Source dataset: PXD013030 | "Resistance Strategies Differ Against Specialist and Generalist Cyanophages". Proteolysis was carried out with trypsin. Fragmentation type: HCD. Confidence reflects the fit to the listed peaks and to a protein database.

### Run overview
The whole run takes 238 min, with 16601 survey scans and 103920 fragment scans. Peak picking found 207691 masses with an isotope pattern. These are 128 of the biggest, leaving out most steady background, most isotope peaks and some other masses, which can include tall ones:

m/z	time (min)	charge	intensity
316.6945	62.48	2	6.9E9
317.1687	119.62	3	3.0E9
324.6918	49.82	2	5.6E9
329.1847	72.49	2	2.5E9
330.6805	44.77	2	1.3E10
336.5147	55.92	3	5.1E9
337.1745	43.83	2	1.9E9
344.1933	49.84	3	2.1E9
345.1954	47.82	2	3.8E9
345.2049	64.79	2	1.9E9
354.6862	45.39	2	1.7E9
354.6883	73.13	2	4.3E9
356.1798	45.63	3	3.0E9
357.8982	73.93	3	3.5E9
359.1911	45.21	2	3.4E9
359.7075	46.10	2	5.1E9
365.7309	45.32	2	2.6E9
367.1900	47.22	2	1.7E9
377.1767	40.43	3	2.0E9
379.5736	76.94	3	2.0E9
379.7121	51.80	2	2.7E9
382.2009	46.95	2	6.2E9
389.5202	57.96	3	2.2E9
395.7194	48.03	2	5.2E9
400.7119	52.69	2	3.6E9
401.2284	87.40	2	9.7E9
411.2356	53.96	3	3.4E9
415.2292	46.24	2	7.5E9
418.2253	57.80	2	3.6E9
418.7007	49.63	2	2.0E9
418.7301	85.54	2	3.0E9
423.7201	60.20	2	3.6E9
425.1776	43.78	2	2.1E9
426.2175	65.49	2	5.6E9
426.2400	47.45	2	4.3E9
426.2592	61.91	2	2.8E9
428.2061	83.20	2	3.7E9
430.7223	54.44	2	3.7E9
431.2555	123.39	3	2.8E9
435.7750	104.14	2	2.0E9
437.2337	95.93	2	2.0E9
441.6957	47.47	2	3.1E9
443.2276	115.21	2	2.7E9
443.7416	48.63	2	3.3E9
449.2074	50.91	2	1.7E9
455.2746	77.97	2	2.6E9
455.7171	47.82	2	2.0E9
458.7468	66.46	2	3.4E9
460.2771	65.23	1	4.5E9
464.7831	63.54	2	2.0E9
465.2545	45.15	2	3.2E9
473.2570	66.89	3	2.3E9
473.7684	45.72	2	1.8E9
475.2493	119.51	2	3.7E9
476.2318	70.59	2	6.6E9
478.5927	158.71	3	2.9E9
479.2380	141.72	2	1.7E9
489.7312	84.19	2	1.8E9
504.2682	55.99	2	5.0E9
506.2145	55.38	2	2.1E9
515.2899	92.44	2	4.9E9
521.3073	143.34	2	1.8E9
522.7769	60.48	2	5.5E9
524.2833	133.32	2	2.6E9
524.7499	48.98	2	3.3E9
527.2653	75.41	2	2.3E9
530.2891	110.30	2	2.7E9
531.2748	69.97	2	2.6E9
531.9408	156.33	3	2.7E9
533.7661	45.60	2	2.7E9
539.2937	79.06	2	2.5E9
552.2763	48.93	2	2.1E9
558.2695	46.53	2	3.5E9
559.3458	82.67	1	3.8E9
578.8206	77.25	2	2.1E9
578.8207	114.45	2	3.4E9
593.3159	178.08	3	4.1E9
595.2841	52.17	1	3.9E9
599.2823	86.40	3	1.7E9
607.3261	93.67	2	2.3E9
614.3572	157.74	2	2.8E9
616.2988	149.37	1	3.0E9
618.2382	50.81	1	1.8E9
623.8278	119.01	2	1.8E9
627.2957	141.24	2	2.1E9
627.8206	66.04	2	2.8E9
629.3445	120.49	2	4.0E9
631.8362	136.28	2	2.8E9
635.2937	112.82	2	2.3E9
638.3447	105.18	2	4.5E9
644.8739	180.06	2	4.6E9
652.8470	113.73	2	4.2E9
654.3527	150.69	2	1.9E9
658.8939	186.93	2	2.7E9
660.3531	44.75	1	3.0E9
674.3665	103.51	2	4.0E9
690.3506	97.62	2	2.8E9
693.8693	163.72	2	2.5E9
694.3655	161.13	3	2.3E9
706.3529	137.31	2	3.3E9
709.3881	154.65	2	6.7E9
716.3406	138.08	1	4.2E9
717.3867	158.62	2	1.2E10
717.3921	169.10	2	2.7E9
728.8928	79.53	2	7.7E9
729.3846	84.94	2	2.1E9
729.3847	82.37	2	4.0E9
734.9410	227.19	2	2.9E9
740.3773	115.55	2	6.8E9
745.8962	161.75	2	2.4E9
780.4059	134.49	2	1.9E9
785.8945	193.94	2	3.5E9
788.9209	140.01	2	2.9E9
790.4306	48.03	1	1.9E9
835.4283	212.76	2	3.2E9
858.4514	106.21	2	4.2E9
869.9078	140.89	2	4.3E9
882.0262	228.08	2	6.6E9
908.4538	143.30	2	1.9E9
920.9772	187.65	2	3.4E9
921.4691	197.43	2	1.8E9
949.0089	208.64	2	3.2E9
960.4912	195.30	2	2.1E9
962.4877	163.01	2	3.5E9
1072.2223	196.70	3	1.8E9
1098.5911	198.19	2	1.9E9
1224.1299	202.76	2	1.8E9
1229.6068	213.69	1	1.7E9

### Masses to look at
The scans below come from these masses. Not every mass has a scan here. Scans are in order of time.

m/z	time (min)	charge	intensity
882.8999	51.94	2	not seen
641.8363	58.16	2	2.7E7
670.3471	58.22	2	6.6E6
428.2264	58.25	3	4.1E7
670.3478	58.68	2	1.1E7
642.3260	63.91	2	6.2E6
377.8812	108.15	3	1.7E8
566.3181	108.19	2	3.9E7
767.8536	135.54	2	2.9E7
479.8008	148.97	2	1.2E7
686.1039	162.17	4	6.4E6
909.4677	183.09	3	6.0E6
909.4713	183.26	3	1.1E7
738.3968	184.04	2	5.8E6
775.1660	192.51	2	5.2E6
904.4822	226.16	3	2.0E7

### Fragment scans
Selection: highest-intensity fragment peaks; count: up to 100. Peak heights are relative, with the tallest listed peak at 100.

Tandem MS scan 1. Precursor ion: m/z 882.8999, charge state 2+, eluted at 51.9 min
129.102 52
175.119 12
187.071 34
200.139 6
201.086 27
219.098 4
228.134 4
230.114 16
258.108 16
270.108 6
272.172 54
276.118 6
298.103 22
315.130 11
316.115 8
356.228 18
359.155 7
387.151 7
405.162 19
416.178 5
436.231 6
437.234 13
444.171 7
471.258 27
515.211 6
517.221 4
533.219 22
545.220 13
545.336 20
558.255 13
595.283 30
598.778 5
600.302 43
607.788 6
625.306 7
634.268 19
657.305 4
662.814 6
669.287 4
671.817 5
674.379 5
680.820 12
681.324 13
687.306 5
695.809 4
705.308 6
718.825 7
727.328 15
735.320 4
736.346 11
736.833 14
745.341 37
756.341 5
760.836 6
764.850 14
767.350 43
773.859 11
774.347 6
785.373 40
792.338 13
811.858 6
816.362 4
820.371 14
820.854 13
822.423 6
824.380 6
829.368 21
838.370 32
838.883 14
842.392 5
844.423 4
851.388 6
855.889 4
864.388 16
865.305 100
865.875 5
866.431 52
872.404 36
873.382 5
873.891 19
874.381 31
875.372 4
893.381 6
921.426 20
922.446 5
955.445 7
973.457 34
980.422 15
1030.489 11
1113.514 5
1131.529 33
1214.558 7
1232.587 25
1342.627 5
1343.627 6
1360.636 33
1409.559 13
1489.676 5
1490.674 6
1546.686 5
First choice: VGAKN[+0.9840]EGQSTGTTQEGEA
Reliability: 0.98
Peak annotations:
- a2+, 129.102
- b6+, 600.302
- b8+, 785.373
- b15++, 745.341
- b9+, 872.404
- b10+, 973.457
- int. EG, 187.071
- b14+, 1360.636
- b12+, 1131.529
- b17++, 838.370
- precursor-NH3++, 874.381
- b5+, 471.258
- y2-H2O+, 201.086
- b13+, 1232.587
- int. EGE-H2O, 298.103
- y5+, 533.219
- b17-H2O++, 829.368
- precursor-H2O++, 873.891
- y4+, 405.162
- y6+, 634.268
- b4+, 356.228
- y3-H2O+, 258.108
- int. TQ, 230.114
- y10+, 980.422
- b15-NH3++, 736.833
- b16-H2O++, 764.850
- y8+, 792.338
- b14++ isotope, 681.324
- y14+, 1409.559
- b14++, 680.820
- int. EGQ, 315.130
- b15-H2O++, 736.346
- b16++, 773.859
- b11+, 1030.489
- int. EGE, 316.115
- int. TQE, 359.155
- b10-H2O+, 955.445
- int. QEGE, 444.171
- b13-H2O+, 1214.558
- y4-H2O+, 387.151
- b13-H2O++, 607.788
- b14-NH3+, 1343.627
- a3+, 200.139
- y9+, 893.381
- y3+, 276.118
- y5-H2O+, 515.211
- b15+ isotope, 1490.674
- b12-H2O+, 1113.514
- b14-H2O+, 1342.627
- b14-H2O++, 671.817
- b15+, 1489.676
- b16+, 1546.686
- int. TQEG, 416.178
- y2+, 219.098
- b3+, 228.134
- y7+, 735.320
- y9-H2O+, 875.372

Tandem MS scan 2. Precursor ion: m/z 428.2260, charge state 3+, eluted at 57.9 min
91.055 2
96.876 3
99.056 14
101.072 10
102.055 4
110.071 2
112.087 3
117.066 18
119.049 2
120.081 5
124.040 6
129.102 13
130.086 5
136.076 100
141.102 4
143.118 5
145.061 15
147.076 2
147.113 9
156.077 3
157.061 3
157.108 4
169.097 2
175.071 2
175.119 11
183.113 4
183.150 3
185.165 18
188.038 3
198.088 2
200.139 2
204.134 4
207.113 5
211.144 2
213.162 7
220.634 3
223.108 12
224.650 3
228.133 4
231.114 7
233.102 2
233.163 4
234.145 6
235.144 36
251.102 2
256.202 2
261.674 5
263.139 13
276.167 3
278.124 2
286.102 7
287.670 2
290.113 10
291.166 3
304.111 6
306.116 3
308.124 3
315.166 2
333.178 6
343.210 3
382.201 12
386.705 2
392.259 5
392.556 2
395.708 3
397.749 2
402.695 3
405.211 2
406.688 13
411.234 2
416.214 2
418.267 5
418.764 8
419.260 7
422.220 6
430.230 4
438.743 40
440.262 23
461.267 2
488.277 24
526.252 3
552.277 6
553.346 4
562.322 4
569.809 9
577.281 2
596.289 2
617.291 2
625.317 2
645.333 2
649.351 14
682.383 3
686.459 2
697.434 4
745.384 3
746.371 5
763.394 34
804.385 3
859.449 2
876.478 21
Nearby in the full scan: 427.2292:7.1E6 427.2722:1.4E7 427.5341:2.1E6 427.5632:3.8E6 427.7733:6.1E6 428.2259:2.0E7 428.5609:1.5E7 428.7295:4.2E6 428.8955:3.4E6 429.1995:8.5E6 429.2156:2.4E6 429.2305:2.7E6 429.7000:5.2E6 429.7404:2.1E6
First choice: GSYVLNSTKGEK
Reliability: 0.99
Peak annotations:
- imm. Y, 136.076
- y8++, 438.743
- int. YV-CO, 235.144
- y7+, 763.394
- y9++, 488.277
- y8+, 876.478
- a2+, 117.066
- b2+, 145.061
- y6+, 649.351
- y1-H2O+, 129.102
- int. YV, 263.139
- int. SY-CO, 223.108
- y7++, 382.201
- b3-H2O+, 290.113
- y1+, 147.113
- y10++, 569.809
- precursor-H2O+++, 422.220
- y3+, 333.178
- y1-NH3+, 130.086
- y7-NH3+, 746.371
- int. LN, 228.133
- imm. E, 102.055
- y5+, 562.322
- y8-NH3++, 430.230
- b8-H2O+, 804.385
- b3+, 308.124
- y7-H2O+, 745.384
- y3-H2O+, 315.166
- int. SY, 251.102
- y4+, 461.267
- b6-NH3+, 617.291
- y8-NH3+, 859.449
- int. LNST, 416.214
- int. LN-CO, 200.139

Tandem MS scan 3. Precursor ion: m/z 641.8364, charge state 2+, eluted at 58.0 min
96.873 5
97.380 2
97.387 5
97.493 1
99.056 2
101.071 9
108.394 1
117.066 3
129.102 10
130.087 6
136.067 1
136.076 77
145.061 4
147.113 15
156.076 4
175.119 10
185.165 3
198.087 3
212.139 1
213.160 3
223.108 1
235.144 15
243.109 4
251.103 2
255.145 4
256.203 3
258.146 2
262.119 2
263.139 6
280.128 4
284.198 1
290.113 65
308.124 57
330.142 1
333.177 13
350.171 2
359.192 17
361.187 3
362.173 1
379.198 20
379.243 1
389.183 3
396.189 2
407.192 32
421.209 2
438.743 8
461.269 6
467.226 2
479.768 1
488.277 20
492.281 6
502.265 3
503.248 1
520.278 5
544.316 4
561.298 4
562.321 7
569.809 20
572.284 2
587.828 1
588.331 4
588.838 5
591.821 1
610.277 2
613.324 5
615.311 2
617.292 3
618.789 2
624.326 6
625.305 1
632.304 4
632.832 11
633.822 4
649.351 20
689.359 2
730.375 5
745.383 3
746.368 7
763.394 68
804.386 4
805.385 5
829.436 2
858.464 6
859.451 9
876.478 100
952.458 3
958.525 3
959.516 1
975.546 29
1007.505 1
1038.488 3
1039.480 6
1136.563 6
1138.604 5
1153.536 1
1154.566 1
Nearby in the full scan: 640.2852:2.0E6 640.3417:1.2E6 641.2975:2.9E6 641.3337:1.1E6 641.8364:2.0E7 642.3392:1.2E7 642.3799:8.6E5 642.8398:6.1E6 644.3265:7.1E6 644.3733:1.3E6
Same neutral mass as scan 2, in a different charge state and at about the same time. Shared peaks include that scan's y4+, y5+, y6+, y7+, y8+, y8++, y9++ and y10++.
First choice: GSYVLNSTKGEK
Reliability: 0.99
Peak annotations:
- y8+, 876.478
- imm. Y, 136.076
- y7+, 763.394
- b3-H2O+, 290.113
- b3+, 308.124
- b4+, 407.192
- y9+, 975.546
- y10++, 569.809
- a4+, 379.198
- y9++, 488.277
- y6+, 649.351
- y1+, 147.113
- int. YV-CO, 235.144
- y3+, 333.177
- precursor-H2O++, 632.832
- y1-H2O+, 129.102
- y8-NH3+, 859.451
- y8++, 438.743
- y7-NH3+, 746.368
- y5+, 562.321
- a5+, 492.281
- y4+, 461.269
- int. YV, 263.139
- b11+, 1136.563
- y1-NH3+, 130.087
- y8-H2O+, 858.464
- b5+, 520.278
- y10+, 1138.604
- y11++, 613.324
- b2+, 145.061
- b8-H2O+, 804.386
- y10-NH3++, 561.298
- a3+, 280.128
- b5-H2O+, 502.265
- y9-NH3+, 958.525
- b6-NH3+, 617.292
- b4-H2O+, 389.183
- y7-H2O+, 745.383
- a2+, 117.066
- int. VL, 213.160
- int. VL-CO, 185.165
- int. SY, 251.103
- y2-H2O+, 258.146
- int. SYV, 350.171
- int. SY-CO, 223.108
- y9-NH3++, 479.768

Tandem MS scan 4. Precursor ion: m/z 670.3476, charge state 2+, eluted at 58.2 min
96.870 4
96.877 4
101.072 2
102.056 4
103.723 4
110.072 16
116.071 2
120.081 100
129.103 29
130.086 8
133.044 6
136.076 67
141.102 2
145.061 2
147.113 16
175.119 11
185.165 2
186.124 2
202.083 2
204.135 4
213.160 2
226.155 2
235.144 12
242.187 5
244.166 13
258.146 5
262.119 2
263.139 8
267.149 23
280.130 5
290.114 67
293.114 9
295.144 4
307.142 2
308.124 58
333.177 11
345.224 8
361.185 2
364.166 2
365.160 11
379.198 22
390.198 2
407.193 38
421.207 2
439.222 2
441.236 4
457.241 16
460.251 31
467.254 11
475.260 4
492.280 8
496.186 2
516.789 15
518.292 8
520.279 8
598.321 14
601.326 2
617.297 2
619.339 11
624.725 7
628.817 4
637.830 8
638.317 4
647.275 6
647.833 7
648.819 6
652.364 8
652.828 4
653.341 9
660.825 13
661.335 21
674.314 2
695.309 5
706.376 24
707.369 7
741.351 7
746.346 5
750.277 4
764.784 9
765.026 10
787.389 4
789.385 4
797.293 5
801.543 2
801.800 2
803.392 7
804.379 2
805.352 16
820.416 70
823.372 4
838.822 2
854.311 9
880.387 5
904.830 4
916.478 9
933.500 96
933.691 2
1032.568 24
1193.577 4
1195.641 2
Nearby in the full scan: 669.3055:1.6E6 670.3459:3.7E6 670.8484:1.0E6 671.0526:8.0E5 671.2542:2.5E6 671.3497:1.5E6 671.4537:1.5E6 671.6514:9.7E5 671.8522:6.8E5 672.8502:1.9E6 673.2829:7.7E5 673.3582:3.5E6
Against scan 3, the neutral mass is about 57.02 Da heavier. Recurring here: that scan's b2+, b3+, b4+, b5+, y1+ and y3+. Moved by the same mass: scan 3's b11+ to 1193.577, y4+ to 518.292, y5+ to 619.339, y6+ to 706.376, y7+ to 820.416.
First choice: GSYVLNSTK[+57.0215]GEK
Reliability: 0.60
Competing matches: GSYVLNSTKGE[+57.0215]K 0.10
Peak annotations (best match):
- y8+, 933.500
- y7+, 820.416
- imm. Y, 136.076
- b3-H2O+, 290.114
- b3+, 308.124
- b4+, 407.193
- y1-H2O+, 129.103
- y6+, 706.376
- y9+, 1032.568
- a4+, 379.198
- y1+, 147.113
- y9++, 516.789
- y10++, 598.321
- int. YV-CO, 235.144
- y8++, 467.254
- y3+, 333.177
- y5+, 619.339
- y8-NH3+, 916.478
- y4+, 518.292
- y1-NH3+, 130.086
- b5+, 520.279
- int. YV, 263.139
- a5+, 492.280
- y7-NH3+, 803.392
- a3+, 280.130
- y2-H2O+, 258.146
- b11+, 1193.577
- imm. E, 102.056
- int. VL, 213.160
- int. VL-CO, 185.165
- b2+, 145.061
- y10+, 1195.641
- b6-NH3+, 617.297
- int. NS, 202.083
- y5-H2O+, 601.326

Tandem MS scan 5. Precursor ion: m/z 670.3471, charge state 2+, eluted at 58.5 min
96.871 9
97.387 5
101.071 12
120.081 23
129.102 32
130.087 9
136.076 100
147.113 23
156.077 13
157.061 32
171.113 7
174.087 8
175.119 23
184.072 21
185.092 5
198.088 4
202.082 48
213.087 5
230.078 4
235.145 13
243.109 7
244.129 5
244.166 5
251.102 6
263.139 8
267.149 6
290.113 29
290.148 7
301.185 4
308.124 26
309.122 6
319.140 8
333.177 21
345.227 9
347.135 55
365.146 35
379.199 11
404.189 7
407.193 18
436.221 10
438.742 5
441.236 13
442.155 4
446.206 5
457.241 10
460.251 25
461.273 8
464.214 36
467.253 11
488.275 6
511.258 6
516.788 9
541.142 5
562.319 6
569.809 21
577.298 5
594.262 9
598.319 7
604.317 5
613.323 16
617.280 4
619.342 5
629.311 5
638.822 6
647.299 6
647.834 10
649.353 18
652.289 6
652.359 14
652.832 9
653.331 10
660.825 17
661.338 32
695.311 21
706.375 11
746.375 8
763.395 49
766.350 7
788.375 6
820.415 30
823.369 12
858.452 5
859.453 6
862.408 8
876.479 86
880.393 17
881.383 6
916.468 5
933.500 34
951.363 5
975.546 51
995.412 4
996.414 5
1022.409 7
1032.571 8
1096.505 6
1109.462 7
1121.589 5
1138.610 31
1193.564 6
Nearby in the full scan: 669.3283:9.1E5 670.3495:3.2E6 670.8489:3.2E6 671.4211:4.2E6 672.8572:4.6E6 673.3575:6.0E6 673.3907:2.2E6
Compared with scan 3, this peptide measures about 57.02 Da heavier. Recurring here: that scan's y7+, y8+, y8++, y9+, y9++, y10+, y10++ and y11++. Shifted by that mass: that scan's b2+ to 202.082, b3+ to 365.146, b4+ to 464.214, b5+ to 577.298.
First choice: [+57.0215]-GSYVLNSTKGEK
Reliability: 0.85
Peak annotations:
- imm. Y, 136.076
- y8+, 876.479
- b3-H2O+, 347.135
- y9+, 975.546
- y7+, 763.395
- b2+, 202.082
- b4+, 464.214
- b3+, 365.146
- y1-H2O+, 129.102
- precursor-H2O++, 661.338
- y10+, 1138.610
- y1+, 147.113
- b2-H2O+, 184.072
- y10++, 569.809
- y3+, 333.177
- y6+, 649.353
- y11++, 613.323
- int. YV-CO, 235.145
- a4+, 436.221
- y1-NH3+, 130.087
- a2+, 174.087
- y4+, 461.273
- y7-NH3+, 746.375
- int. YV, 263.139
- int. SY, 251.102
- y9++, 488.275
- y5+, 562.319
- y8-NH3+, 859.453
- y11-H2O++, 604.317
- b5+, 577.298
- b4-H2O+, 446.206
- y8++, 438.742
- y10-NH3+, 1121.589

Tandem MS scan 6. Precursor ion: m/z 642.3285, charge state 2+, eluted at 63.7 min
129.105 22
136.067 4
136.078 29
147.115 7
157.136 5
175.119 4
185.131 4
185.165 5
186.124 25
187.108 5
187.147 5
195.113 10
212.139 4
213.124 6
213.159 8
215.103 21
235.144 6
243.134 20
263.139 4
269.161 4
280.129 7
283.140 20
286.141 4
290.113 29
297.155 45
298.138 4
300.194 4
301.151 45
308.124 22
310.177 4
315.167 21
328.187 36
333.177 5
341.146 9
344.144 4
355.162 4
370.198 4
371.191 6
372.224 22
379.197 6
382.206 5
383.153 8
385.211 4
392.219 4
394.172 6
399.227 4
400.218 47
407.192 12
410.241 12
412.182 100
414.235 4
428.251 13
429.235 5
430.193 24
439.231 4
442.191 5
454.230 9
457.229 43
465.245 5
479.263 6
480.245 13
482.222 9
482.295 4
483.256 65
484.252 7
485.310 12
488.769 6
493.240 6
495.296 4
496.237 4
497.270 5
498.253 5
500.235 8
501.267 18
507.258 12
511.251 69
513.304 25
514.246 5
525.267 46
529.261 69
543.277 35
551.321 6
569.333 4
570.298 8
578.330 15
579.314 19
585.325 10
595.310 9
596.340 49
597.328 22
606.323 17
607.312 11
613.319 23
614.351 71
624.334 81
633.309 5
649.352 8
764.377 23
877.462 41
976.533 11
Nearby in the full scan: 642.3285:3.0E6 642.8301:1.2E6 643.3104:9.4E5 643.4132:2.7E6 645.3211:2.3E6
Against scan 3, this peptide measures about 0.98 Da heavier. Shared peaks include scan 3's b3+, b4+, y1+, y3+ and y6+. Shifted by that mass, divided by the ion's charge: that scan's y7+ to 764.377, y8+ to 877.462, y8++ to 439.231, y9+ to 976.533, y9++ to 488.769.
First choice: GSYVLN[+0.9840]STKGEK
Reliability: 0.80
Peak annotations:
- y8+, 877.462
- b3-H2O+, 290.113
- y7+, 764.377
- b3+, 308.124
- y3-H2O+, 315.167
- b4+, 407.192
- y9+, 976.533
- y6+, 649.352
- y10++, 570.298
- a3+, 280.129
- y1+, 147.115
- y9++, 488.769
- a4+, 379.197
- y3+, 333.177
- y8++, 439.231
- b10-NH3++, 496.237

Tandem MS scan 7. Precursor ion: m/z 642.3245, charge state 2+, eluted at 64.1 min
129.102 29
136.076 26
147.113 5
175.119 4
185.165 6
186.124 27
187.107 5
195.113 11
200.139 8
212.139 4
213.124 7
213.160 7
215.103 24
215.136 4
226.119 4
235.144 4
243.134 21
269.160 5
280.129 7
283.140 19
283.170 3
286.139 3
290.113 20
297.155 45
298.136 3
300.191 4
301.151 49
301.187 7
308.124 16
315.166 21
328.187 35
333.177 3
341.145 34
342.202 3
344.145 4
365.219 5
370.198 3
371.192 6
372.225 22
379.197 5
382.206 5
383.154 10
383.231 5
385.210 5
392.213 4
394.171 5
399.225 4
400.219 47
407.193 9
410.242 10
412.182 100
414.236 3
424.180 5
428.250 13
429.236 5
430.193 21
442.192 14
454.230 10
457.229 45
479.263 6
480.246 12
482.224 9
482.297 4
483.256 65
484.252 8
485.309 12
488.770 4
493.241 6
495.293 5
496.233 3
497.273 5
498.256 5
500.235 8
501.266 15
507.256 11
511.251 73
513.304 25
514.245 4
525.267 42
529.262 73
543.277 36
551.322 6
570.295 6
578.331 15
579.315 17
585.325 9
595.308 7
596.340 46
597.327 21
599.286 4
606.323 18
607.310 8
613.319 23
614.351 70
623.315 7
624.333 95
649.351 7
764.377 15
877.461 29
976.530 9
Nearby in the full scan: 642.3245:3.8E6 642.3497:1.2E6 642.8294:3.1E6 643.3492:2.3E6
Against scan 3, this peptide measures about 0.98 Da heavier. Recurring here: scan 3's b3+, b4+, y1+, y3+ and y6+. Shifted by that mass, divided by the ion's charge: that scan's y7+ to 764.377, y8+ to 877.461, y9+ to 976.530, y9++ to 488.770, y10++ to 570.295.
First choice: GSYVLN[+0.9840]STKGEK
Reliability: 0.65
Peak annotations:
- y1-H2O+, 129.102
- y8+, 877.461
- imm. Y, 136.076
- y3-H2O+, 315.166
- b3-H2O+, 290.113
- b3+, 308.124
- y7+, 764.377
- y9+, 976.530
- b4+, 407.193
- a3+, 280.129
- y6+, 649.351
- y10++, 570.295
- y1+, 147.113
- a4+, 379.197
- y9++, 488.770
- y3+, 333.177

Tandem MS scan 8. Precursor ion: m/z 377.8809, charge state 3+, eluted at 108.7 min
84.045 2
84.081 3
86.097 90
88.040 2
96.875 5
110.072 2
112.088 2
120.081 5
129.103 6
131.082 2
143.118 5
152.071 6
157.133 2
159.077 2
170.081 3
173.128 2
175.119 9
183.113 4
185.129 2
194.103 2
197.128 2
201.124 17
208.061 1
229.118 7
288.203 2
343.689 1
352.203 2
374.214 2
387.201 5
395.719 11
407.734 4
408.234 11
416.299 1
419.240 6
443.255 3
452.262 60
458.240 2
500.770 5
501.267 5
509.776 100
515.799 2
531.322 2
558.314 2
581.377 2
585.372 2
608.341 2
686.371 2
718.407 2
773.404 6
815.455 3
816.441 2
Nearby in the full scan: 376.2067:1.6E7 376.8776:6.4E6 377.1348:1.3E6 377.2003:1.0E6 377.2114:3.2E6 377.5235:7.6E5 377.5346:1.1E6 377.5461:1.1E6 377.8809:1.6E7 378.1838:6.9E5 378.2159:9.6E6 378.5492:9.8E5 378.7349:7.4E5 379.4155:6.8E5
First choice: IDLSQRPFR
Reliability: 0.99
Peak annotations:
- y8++, 509.776
- imm. L/I, 86.097
- y7++, 452.262
- a2+, 201.124
- y6++, 395.719
- y1+, 175.119
- b2+, 229.118
- y3+, 419.240
- y6-NH3+, 773.404
- imm. F, 120.081
- y8-NH3++, 501.267
- y8-H2O++, 500.770
- y7-H2O++, 443.255
- y4-NH3+, 558.314
- imm. Q-NH3, 84.045
- imm. D, 88.040
- y5++, 352.203
- y5-NH3+, 686.371
- imm. R-NH3, 112.088
- y5-NH3++, 343.689

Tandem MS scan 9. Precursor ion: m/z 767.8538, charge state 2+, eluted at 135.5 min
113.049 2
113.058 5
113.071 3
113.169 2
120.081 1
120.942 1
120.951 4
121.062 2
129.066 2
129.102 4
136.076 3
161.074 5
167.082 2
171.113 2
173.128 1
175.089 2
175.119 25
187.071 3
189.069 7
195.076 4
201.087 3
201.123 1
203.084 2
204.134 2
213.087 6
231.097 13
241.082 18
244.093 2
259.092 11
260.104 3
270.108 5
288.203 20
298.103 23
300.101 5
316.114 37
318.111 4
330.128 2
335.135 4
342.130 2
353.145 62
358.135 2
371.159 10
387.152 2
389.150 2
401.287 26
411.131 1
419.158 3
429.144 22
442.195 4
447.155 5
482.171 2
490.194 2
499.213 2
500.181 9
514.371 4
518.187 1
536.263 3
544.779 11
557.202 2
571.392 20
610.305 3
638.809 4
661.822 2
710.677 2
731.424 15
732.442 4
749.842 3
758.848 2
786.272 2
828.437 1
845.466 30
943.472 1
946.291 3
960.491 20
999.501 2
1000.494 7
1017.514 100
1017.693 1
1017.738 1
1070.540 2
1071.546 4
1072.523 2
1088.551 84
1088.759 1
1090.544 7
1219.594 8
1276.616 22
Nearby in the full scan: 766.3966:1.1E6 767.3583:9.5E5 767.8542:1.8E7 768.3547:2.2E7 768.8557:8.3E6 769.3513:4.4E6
First choice: unidentified

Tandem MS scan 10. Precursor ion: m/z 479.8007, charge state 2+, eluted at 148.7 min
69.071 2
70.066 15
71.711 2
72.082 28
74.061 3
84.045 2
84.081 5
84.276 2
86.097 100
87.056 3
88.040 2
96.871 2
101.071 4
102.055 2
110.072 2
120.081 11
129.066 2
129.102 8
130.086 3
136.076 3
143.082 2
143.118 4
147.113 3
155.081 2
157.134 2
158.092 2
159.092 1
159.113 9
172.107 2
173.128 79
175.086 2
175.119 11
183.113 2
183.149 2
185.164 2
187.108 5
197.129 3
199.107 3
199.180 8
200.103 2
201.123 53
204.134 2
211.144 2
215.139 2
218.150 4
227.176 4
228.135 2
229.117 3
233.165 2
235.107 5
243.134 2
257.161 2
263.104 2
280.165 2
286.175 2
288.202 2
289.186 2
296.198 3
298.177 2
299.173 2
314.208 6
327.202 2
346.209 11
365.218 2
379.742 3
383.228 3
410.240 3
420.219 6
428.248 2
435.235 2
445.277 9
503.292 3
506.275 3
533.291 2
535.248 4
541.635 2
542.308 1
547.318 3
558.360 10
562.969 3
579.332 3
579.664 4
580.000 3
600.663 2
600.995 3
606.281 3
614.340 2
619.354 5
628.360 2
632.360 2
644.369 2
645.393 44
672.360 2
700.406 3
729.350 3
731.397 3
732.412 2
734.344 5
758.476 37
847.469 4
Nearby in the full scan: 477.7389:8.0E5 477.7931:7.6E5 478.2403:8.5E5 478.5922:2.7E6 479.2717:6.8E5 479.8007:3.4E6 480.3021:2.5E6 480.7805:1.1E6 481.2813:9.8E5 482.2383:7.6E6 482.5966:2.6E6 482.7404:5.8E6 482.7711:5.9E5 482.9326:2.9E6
First choice: SLISLVGAAK
Reliability: 0.99
Peak annotations:
- imm. L/I, 86.097
- a2+, 173.128
- b2+, 201.123
- y7+, 645.393
- y8+, 758.476
- imm. V, 72.082
- y4+, 346.209
- y6+, 558.360
- y5+, 445.277
- y1-H2O+, 129.102
- int. LI-CO, 199.180
- b3+, 314.208
- imm. K-NH3, 84.081
- int. LI, 227.176
- int. GA-CO, 101.071
- y2+, 218.150
- y1+, 147.113
- b4-H2O+, 383.228
- b3-H2O+, 296.198
- y1-NH3+, 130.086
- y8++, 379.742
- int. GAA, 200.103
- y5-NH3+, 428.248
- int. GA, 129.066
- int. VGAA, 299.173
- b2-H2O+, 183.113
- y7-NH3+, 628.360
- y3+, 289.186
- int. AA, 143.082
- int. VGA, 228.135

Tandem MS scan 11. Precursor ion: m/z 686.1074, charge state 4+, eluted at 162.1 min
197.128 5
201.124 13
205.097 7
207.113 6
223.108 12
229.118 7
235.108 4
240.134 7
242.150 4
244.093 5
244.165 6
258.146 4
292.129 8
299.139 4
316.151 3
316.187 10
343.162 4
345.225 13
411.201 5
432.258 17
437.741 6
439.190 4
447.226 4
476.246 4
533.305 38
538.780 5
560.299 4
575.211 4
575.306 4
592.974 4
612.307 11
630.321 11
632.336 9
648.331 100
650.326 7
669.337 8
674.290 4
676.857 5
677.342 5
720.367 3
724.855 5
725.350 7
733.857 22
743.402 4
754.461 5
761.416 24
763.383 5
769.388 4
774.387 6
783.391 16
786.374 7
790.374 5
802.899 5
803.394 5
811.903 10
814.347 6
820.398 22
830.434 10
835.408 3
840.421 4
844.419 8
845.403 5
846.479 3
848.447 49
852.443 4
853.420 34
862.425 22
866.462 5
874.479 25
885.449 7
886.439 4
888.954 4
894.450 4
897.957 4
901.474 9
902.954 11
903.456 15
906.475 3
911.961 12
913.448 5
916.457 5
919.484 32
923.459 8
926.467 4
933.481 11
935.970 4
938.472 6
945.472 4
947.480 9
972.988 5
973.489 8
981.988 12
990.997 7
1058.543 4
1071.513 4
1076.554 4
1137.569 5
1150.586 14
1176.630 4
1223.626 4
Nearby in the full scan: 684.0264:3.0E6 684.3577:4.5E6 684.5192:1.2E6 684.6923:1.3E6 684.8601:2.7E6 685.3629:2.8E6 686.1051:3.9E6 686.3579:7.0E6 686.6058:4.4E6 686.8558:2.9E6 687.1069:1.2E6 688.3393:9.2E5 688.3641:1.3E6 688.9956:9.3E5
First choice: IKRPESYW[+15.9949]FNEVGTVASIDTSGIR
Reliability: 0.90
Peak annotations:
- y6+, 648.331
- y8+, 848.447
- y5+, 533.305
- b14-H2O++, 853.420
- y9+, 919.484
- b7+, 874.479
- y7+, 761.416
- b14++, 862.425
- b11++, 733.857
- y4+, 432.258
- b12++, 783.391
- b15-H2O++ isotope, 903.456
- int. TV, 201.124
- y3+, 345.225
- b17-H2O++, 981.988
- b15++, 911.961
- y6-H2O+, 630.321
- b15-H2O++, 902.954
- y8-H2O+, 830.434
- b13++, 811.903
- b16++, 947.480
- y9-H2O+, 901.474
- b10++, 669.337
- b17++, 990.997
- b11-NH3++, 725.350
- int. VGT-H2O, 240.134
- int. EV, 229.118
- b16-H2O++, 938.472
- b12-H2O++, 774.387
- b7++, 437.741
- b8++, 538.780
- b13-NH3++, 803.394
- b11-H2O++, 724.855
- int. NE, 244.093
- b13-H2O++, 802.899
- int. VGT, 258.146
- y7-H2O+, 743.402
- b8+, 1076.554
- int. NEV, 343.162
- b8-H2O+, 1058.543
- y11++, 560.299
- y12+, 1176.630
- b9+, 1223.626
- int. SID, 316.151
- a7+, 846.479

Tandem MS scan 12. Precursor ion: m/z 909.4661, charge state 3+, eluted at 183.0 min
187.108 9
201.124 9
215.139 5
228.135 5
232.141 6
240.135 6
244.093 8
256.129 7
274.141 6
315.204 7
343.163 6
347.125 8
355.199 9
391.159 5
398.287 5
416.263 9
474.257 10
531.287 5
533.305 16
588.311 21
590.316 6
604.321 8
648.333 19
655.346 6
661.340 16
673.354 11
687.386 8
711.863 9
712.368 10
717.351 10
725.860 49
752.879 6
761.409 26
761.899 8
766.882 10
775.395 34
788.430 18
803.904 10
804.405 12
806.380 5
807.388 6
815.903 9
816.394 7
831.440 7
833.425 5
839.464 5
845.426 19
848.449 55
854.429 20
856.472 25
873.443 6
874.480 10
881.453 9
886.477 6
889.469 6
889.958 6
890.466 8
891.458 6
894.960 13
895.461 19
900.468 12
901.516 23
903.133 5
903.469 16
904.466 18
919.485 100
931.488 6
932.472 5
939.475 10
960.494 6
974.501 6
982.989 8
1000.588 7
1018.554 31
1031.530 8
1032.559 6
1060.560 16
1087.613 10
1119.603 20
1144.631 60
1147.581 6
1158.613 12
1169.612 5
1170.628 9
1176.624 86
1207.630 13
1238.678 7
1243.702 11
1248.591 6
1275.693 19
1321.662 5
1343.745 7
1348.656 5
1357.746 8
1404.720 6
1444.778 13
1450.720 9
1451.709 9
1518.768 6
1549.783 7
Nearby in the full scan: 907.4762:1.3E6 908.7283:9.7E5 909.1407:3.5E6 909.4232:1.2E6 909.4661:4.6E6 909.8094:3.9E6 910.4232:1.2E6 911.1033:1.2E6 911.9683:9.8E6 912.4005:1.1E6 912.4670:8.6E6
First choice: IKRPESYWFNEVGTVASIDTSGIR picked at isotope +1
Reliability: 0.90
Peak annotations:
- y9+, 919.485
- y12+, 1176.624
- y8+, 848.449
- b11++, 725.860
- b12++, 775.395
- y10+, 1018.554
- y7+, 761.409
- b7-H2O+, 856.472
- b14++, 854.429
- y11+, 1119.603
- y13+, 1275.693
- y6+, 648.333
- b15-H2O++ isotope, 895.461
- b14-H2O++, 845.426
- precursor-NH3+++, 903.469
- b8+, 1060.560
- y5+, 533.305
- b10++, 661.340
- b9+, 1207.630
- b15-H2O++, 894.960
- y12-H2O+, 1158.613
- b13++ isotope, 804.405
- b16++, 939.475
- b7+, 874.480
- b13++, 803.904
- b11-NH3++, 717.351
- b12-NH3++, 766.882
- int. TV, 201.124
- b11+, 1450.720
- int. NE, 244.093
- b9++, 604.321
- b12+, 1549.783
- y15+, 1518.768
- a8+, 1032.559
- b20++, 1147.581
- int. NEV, 343.163
- precursor-H2O+++, 903.133
- y16++, 833.425
- b3+, 398.287
- int. FNE, 391.159
- b10+, 1321.662

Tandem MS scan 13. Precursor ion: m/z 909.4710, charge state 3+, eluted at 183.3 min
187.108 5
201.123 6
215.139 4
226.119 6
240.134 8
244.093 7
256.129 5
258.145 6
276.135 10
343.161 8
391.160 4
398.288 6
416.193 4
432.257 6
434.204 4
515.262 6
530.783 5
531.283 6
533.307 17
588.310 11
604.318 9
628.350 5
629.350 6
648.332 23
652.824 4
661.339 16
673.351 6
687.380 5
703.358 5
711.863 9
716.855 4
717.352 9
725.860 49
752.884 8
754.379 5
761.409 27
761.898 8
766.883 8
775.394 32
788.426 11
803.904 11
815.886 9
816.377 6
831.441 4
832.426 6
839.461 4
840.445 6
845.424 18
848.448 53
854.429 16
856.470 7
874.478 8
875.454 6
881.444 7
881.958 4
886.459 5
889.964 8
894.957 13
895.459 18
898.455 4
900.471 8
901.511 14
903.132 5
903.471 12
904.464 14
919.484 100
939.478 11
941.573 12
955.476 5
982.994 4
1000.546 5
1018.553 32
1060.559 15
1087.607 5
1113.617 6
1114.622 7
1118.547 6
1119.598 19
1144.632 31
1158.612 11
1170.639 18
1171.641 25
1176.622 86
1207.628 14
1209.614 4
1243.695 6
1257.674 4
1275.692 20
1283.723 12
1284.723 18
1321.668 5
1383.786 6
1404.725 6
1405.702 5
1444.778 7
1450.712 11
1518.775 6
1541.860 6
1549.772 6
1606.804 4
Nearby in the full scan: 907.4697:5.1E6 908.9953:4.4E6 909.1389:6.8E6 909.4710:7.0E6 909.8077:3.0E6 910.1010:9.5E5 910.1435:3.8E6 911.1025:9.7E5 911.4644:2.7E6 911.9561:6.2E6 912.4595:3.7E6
First choice: IKRPESYWFNEVGTVASIDTSGIR picked at isotope +1
Reliability: 0.99
Peak annotations:
- y9+, 919.484
- y12+, 1176.622
- y8+, 848.448
- b11++, 725.860
- b12++, 775.394
- y10+, 1018.553
- y7+, 761.409
- y6+, 648.332
- y13+, 1275.692
- y11+, 1119.598
- b14-H2O++, 845.424
- b15-H2O++ isotope, 895.459
- y5+, 533.307
- b10++, 661.339
- b14++, 854.429
- b8+, 1060.559
- b9+, 1207.628
- b15-H2O++, 894.957
- precursor-H2O+++ isotope, 903.471
- b16++, 939.478
- b11+, 1450.712
- y12-H2O+, 1158.612
- b13++, 803.904
- b11-NH3++, 717.352
- b9++, 604.318
- int. VGT-H2O, 240.134
- b7+, 874.478
- b12-NH3++, 766.883
- int. NEV, 343.161
- int. NE, 244.093
- b7-H2O+, 856.470
- y4+, 432.257
- y14+, 1404.725
- int. VGT, 258.145
- b3+, 398.288
- y15+, 1518.775
- b12+, 1549.772
- b8++ isotope, 531.283
- y13-H2O++, 629.350
- int. TV, 201.123
- b10+, 1321.668
- precursor-H2O+++, 903.132
- y10-H2O+, 1000.546
- b8++, 530.783
- int. FNE, 391.160
- b11-H2O++, 716.855
- y13-H2O+, 1257.674
- b10-NH3++, 652.824
- b17++, 982.994
- b13+, 1606.804

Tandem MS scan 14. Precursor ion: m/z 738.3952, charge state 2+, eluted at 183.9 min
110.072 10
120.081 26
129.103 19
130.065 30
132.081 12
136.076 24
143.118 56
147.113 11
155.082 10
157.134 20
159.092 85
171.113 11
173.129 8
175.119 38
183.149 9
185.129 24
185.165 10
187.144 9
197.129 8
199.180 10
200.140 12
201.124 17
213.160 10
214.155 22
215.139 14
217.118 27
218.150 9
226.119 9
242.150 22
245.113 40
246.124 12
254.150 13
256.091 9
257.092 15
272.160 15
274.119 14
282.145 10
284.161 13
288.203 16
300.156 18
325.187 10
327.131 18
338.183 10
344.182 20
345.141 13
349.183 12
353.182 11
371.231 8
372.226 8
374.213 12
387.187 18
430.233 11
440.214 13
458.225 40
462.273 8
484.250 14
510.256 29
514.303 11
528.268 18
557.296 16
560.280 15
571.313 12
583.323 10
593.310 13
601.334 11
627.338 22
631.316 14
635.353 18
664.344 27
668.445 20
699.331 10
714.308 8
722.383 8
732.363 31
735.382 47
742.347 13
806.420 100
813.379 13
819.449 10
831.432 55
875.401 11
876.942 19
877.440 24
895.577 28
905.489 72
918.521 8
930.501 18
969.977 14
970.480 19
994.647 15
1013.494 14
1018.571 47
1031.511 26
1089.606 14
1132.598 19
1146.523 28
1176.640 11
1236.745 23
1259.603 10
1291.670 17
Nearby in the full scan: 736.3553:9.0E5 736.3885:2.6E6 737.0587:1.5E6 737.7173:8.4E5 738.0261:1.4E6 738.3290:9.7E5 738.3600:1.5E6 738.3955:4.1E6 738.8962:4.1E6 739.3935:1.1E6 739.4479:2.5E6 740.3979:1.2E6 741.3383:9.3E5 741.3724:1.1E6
First choice: IADSALVAAAMLSSR
Reliability: 0.90
Peak annotations:
- y8+, 806.420
- y9+, 905.489
- y10+, 1018.571
- y7+, 735.382
- b5+, 458.225
- y1+, 175.119
- y6+, 664.344
- b2+, 185.129
- int. VAA, 242.150
- a2+, 157.134
- b4+, 387.187
- b3+, 300.156
- y13+, 1291.670
- a3+, 272.160
- y11+, 1089.606
- int. ADSA, 345.141
- y5+, 593.310
- b5-H2O+, 440.214
- b6+, 571.313
- y3+, 349.183
- a5+, 430.233
- y12+, 1176.640
- b3-H2O+, 282.145
- int. SALV, 371.231

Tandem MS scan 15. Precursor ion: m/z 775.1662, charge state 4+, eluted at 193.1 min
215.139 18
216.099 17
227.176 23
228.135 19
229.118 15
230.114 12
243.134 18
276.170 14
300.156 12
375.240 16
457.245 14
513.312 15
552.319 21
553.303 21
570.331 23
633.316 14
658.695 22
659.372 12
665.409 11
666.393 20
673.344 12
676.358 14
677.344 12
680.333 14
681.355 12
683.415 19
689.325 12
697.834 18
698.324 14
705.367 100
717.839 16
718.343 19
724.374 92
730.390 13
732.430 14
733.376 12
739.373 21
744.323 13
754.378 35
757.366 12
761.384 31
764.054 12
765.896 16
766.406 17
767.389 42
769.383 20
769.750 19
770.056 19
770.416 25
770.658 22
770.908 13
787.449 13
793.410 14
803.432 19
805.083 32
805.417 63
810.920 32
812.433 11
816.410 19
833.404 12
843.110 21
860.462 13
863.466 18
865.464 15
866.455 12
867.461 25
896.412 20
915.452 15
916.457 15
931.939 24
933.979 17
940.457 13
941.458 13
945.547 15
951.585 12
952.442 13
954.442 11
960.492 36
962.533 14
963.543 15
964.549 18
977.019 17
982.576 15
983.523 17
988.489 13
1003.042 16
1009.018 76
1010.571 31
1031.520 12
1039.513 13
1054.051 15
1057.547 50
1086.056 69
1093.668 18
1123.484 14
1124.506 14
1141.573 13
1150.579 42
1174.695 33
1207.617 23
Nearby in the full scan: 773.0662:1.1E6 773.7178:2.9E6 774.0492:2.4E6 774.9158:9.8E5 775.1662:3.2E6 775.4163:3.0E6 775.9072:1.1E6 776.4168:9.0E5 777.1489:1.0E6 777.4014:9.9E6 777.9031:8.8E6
First choice: IGLNTALLEGPPGELLIEKDKVM[+15.9949]AEASDR picked at isotope +2
Reliability: 0.90
Peak annotations:
- y19+++, 705.367
- y20+++, 724.374
- y18++, 1009.018
- y20++, 1086.056
- y22+++ isotope, 805.417
- y19++, 1057.547
- y21+++, 767.389
- y21++, 1150.579
- y17++, 960.492
- y13++, 754.378
- y14++, 810.920
- y22+++, 805.083
- precursor-NH3++++, 770.416
- y15++, 867.461
- int. LL, 227.176
- b6+, 570.331
- b6-H2O+, 552.319
- b6-NH3+, 553.303
- b7+, 683.415
- int. LN, 228.135
- y12++, 697.834
- int. LE, 243.134
- int. LE-CO, 215.139
- b10-H2O+, 964.549
- y18-CH4SO++, 977.019
- y4-NH3++, 216.099
- y11++, 633.316
- y21-H2O++, 1141.573
- int. LEG, 300.156
- y12-NH3++, 689.325
- y24+++, 866.455

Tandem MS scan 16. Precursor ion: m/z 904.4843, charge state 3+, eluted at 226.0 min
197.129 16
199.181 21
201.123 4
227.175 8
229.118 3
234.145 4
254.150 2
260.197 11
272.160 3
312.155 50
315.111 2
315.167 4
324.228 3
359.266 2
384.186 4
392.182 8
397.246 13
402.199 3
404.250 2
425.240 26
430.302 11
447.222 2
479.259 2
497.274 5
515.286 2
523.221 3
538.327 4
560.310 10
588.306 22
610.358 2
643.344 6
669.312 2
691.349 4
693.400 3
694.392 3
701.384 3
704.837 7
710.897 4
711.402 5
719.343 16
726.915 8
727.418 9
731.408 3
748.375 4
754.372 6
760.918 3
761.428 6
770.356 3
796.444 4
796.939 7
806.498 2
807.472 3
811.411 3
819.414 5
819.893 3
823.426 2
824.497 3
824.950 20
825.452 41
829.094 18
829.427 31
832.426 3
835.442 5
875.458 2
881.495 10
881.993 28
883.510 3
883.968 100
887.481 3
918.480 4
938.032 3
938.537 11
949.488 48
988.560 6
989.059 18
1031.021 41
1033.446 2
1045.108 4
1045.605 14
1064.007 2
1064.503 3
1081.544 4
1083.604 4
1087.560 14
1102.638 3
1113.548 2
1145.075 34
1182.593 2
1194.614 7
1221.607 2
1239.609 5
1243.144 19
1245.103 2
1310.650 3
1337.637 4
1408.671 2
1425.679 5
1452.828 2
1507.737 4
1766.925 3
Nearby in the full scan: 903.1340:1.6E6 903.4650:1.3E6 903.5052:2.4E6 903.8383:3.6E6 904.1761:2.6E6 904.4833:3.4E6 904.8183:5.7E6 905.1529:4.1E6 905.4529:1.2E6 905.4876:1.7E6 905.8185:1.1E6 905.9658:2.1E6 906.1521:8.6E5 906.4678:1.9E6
First choice: LIPVDLYMPGC[+57.0215]PPRPEAIFDAVIK
Reliability: 0.99
Peak annotations:
- y16++, 883.968
- int. PVD, 312.155
- y17++, 949.488
- y18++, 1031.021
- y20++, 1145.075
- y22+++ isotope, 829.427
- int. IPVD, 425.240
- int. PVDLY, 588.306
- a2+, 199.181
- y22++, 1243.144
- y22+++, 829.094
- int. PVDLYM, 719.343
- y19++, 1087.560
- y2+, 260.197
- y4+, 430.302
- y13++ isotope, 727.418
- b2+, 227.175
- y13++, 726.915
- int. DLY, 392.182
- y21++, 1194.614
- y15++, 835.442
- b5+, 538.327
- y16+, 1766.925
- int. DLYM, 523.221
- b3+, 324.228
- y3+, 359.266
- y16-NH3++, 875.458
- y13+, 1452.828
- int. AIFD, 447.222
- int. PGC[+57.0215], 315.111

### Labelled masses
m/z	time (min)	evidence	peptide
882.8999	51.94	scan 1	VGAKN[+0.9840]EGQSTGTTQEGEA
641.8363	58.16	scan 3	GSYVLNSTKGEK
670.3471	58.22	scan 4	GSYVLNSTK[+57.0215]GEK (uncertain)
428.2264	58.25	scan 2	GSYVLNSTKGEK
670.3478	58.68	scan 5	[+57.0215]-GSYVLNSTKGEK
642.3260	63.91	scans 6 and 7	GSYVLN[+0.9840]STKGEK (uncertain)
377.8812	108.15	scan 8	IDLSQRPFR
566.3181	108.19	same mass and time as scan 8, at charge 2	IDLSQRPFR
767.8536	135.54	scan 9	unknown
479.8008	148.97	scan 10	SLISLVGAAK
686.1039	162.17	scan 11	IKRPESYW[+15.9949]FNEVGTVASIDTSGIR
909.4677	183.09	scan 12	IKRPESYWFNEVGTVASIDTSGIR picked at isotope +1
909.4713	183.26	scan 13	IKRPESYWFNEVGTVASIDTSGIR picked at isotope +1
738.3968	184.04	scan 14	IADSALVAAAMLSSR
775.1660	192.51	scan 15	IGLNTALLEGPPGELLIEKDKVM[+15.9949]AEASDR picked at isotope +2
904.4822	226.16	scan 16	LIPVDLYMPGC[+57.0215]PPRPEAIFDAVIK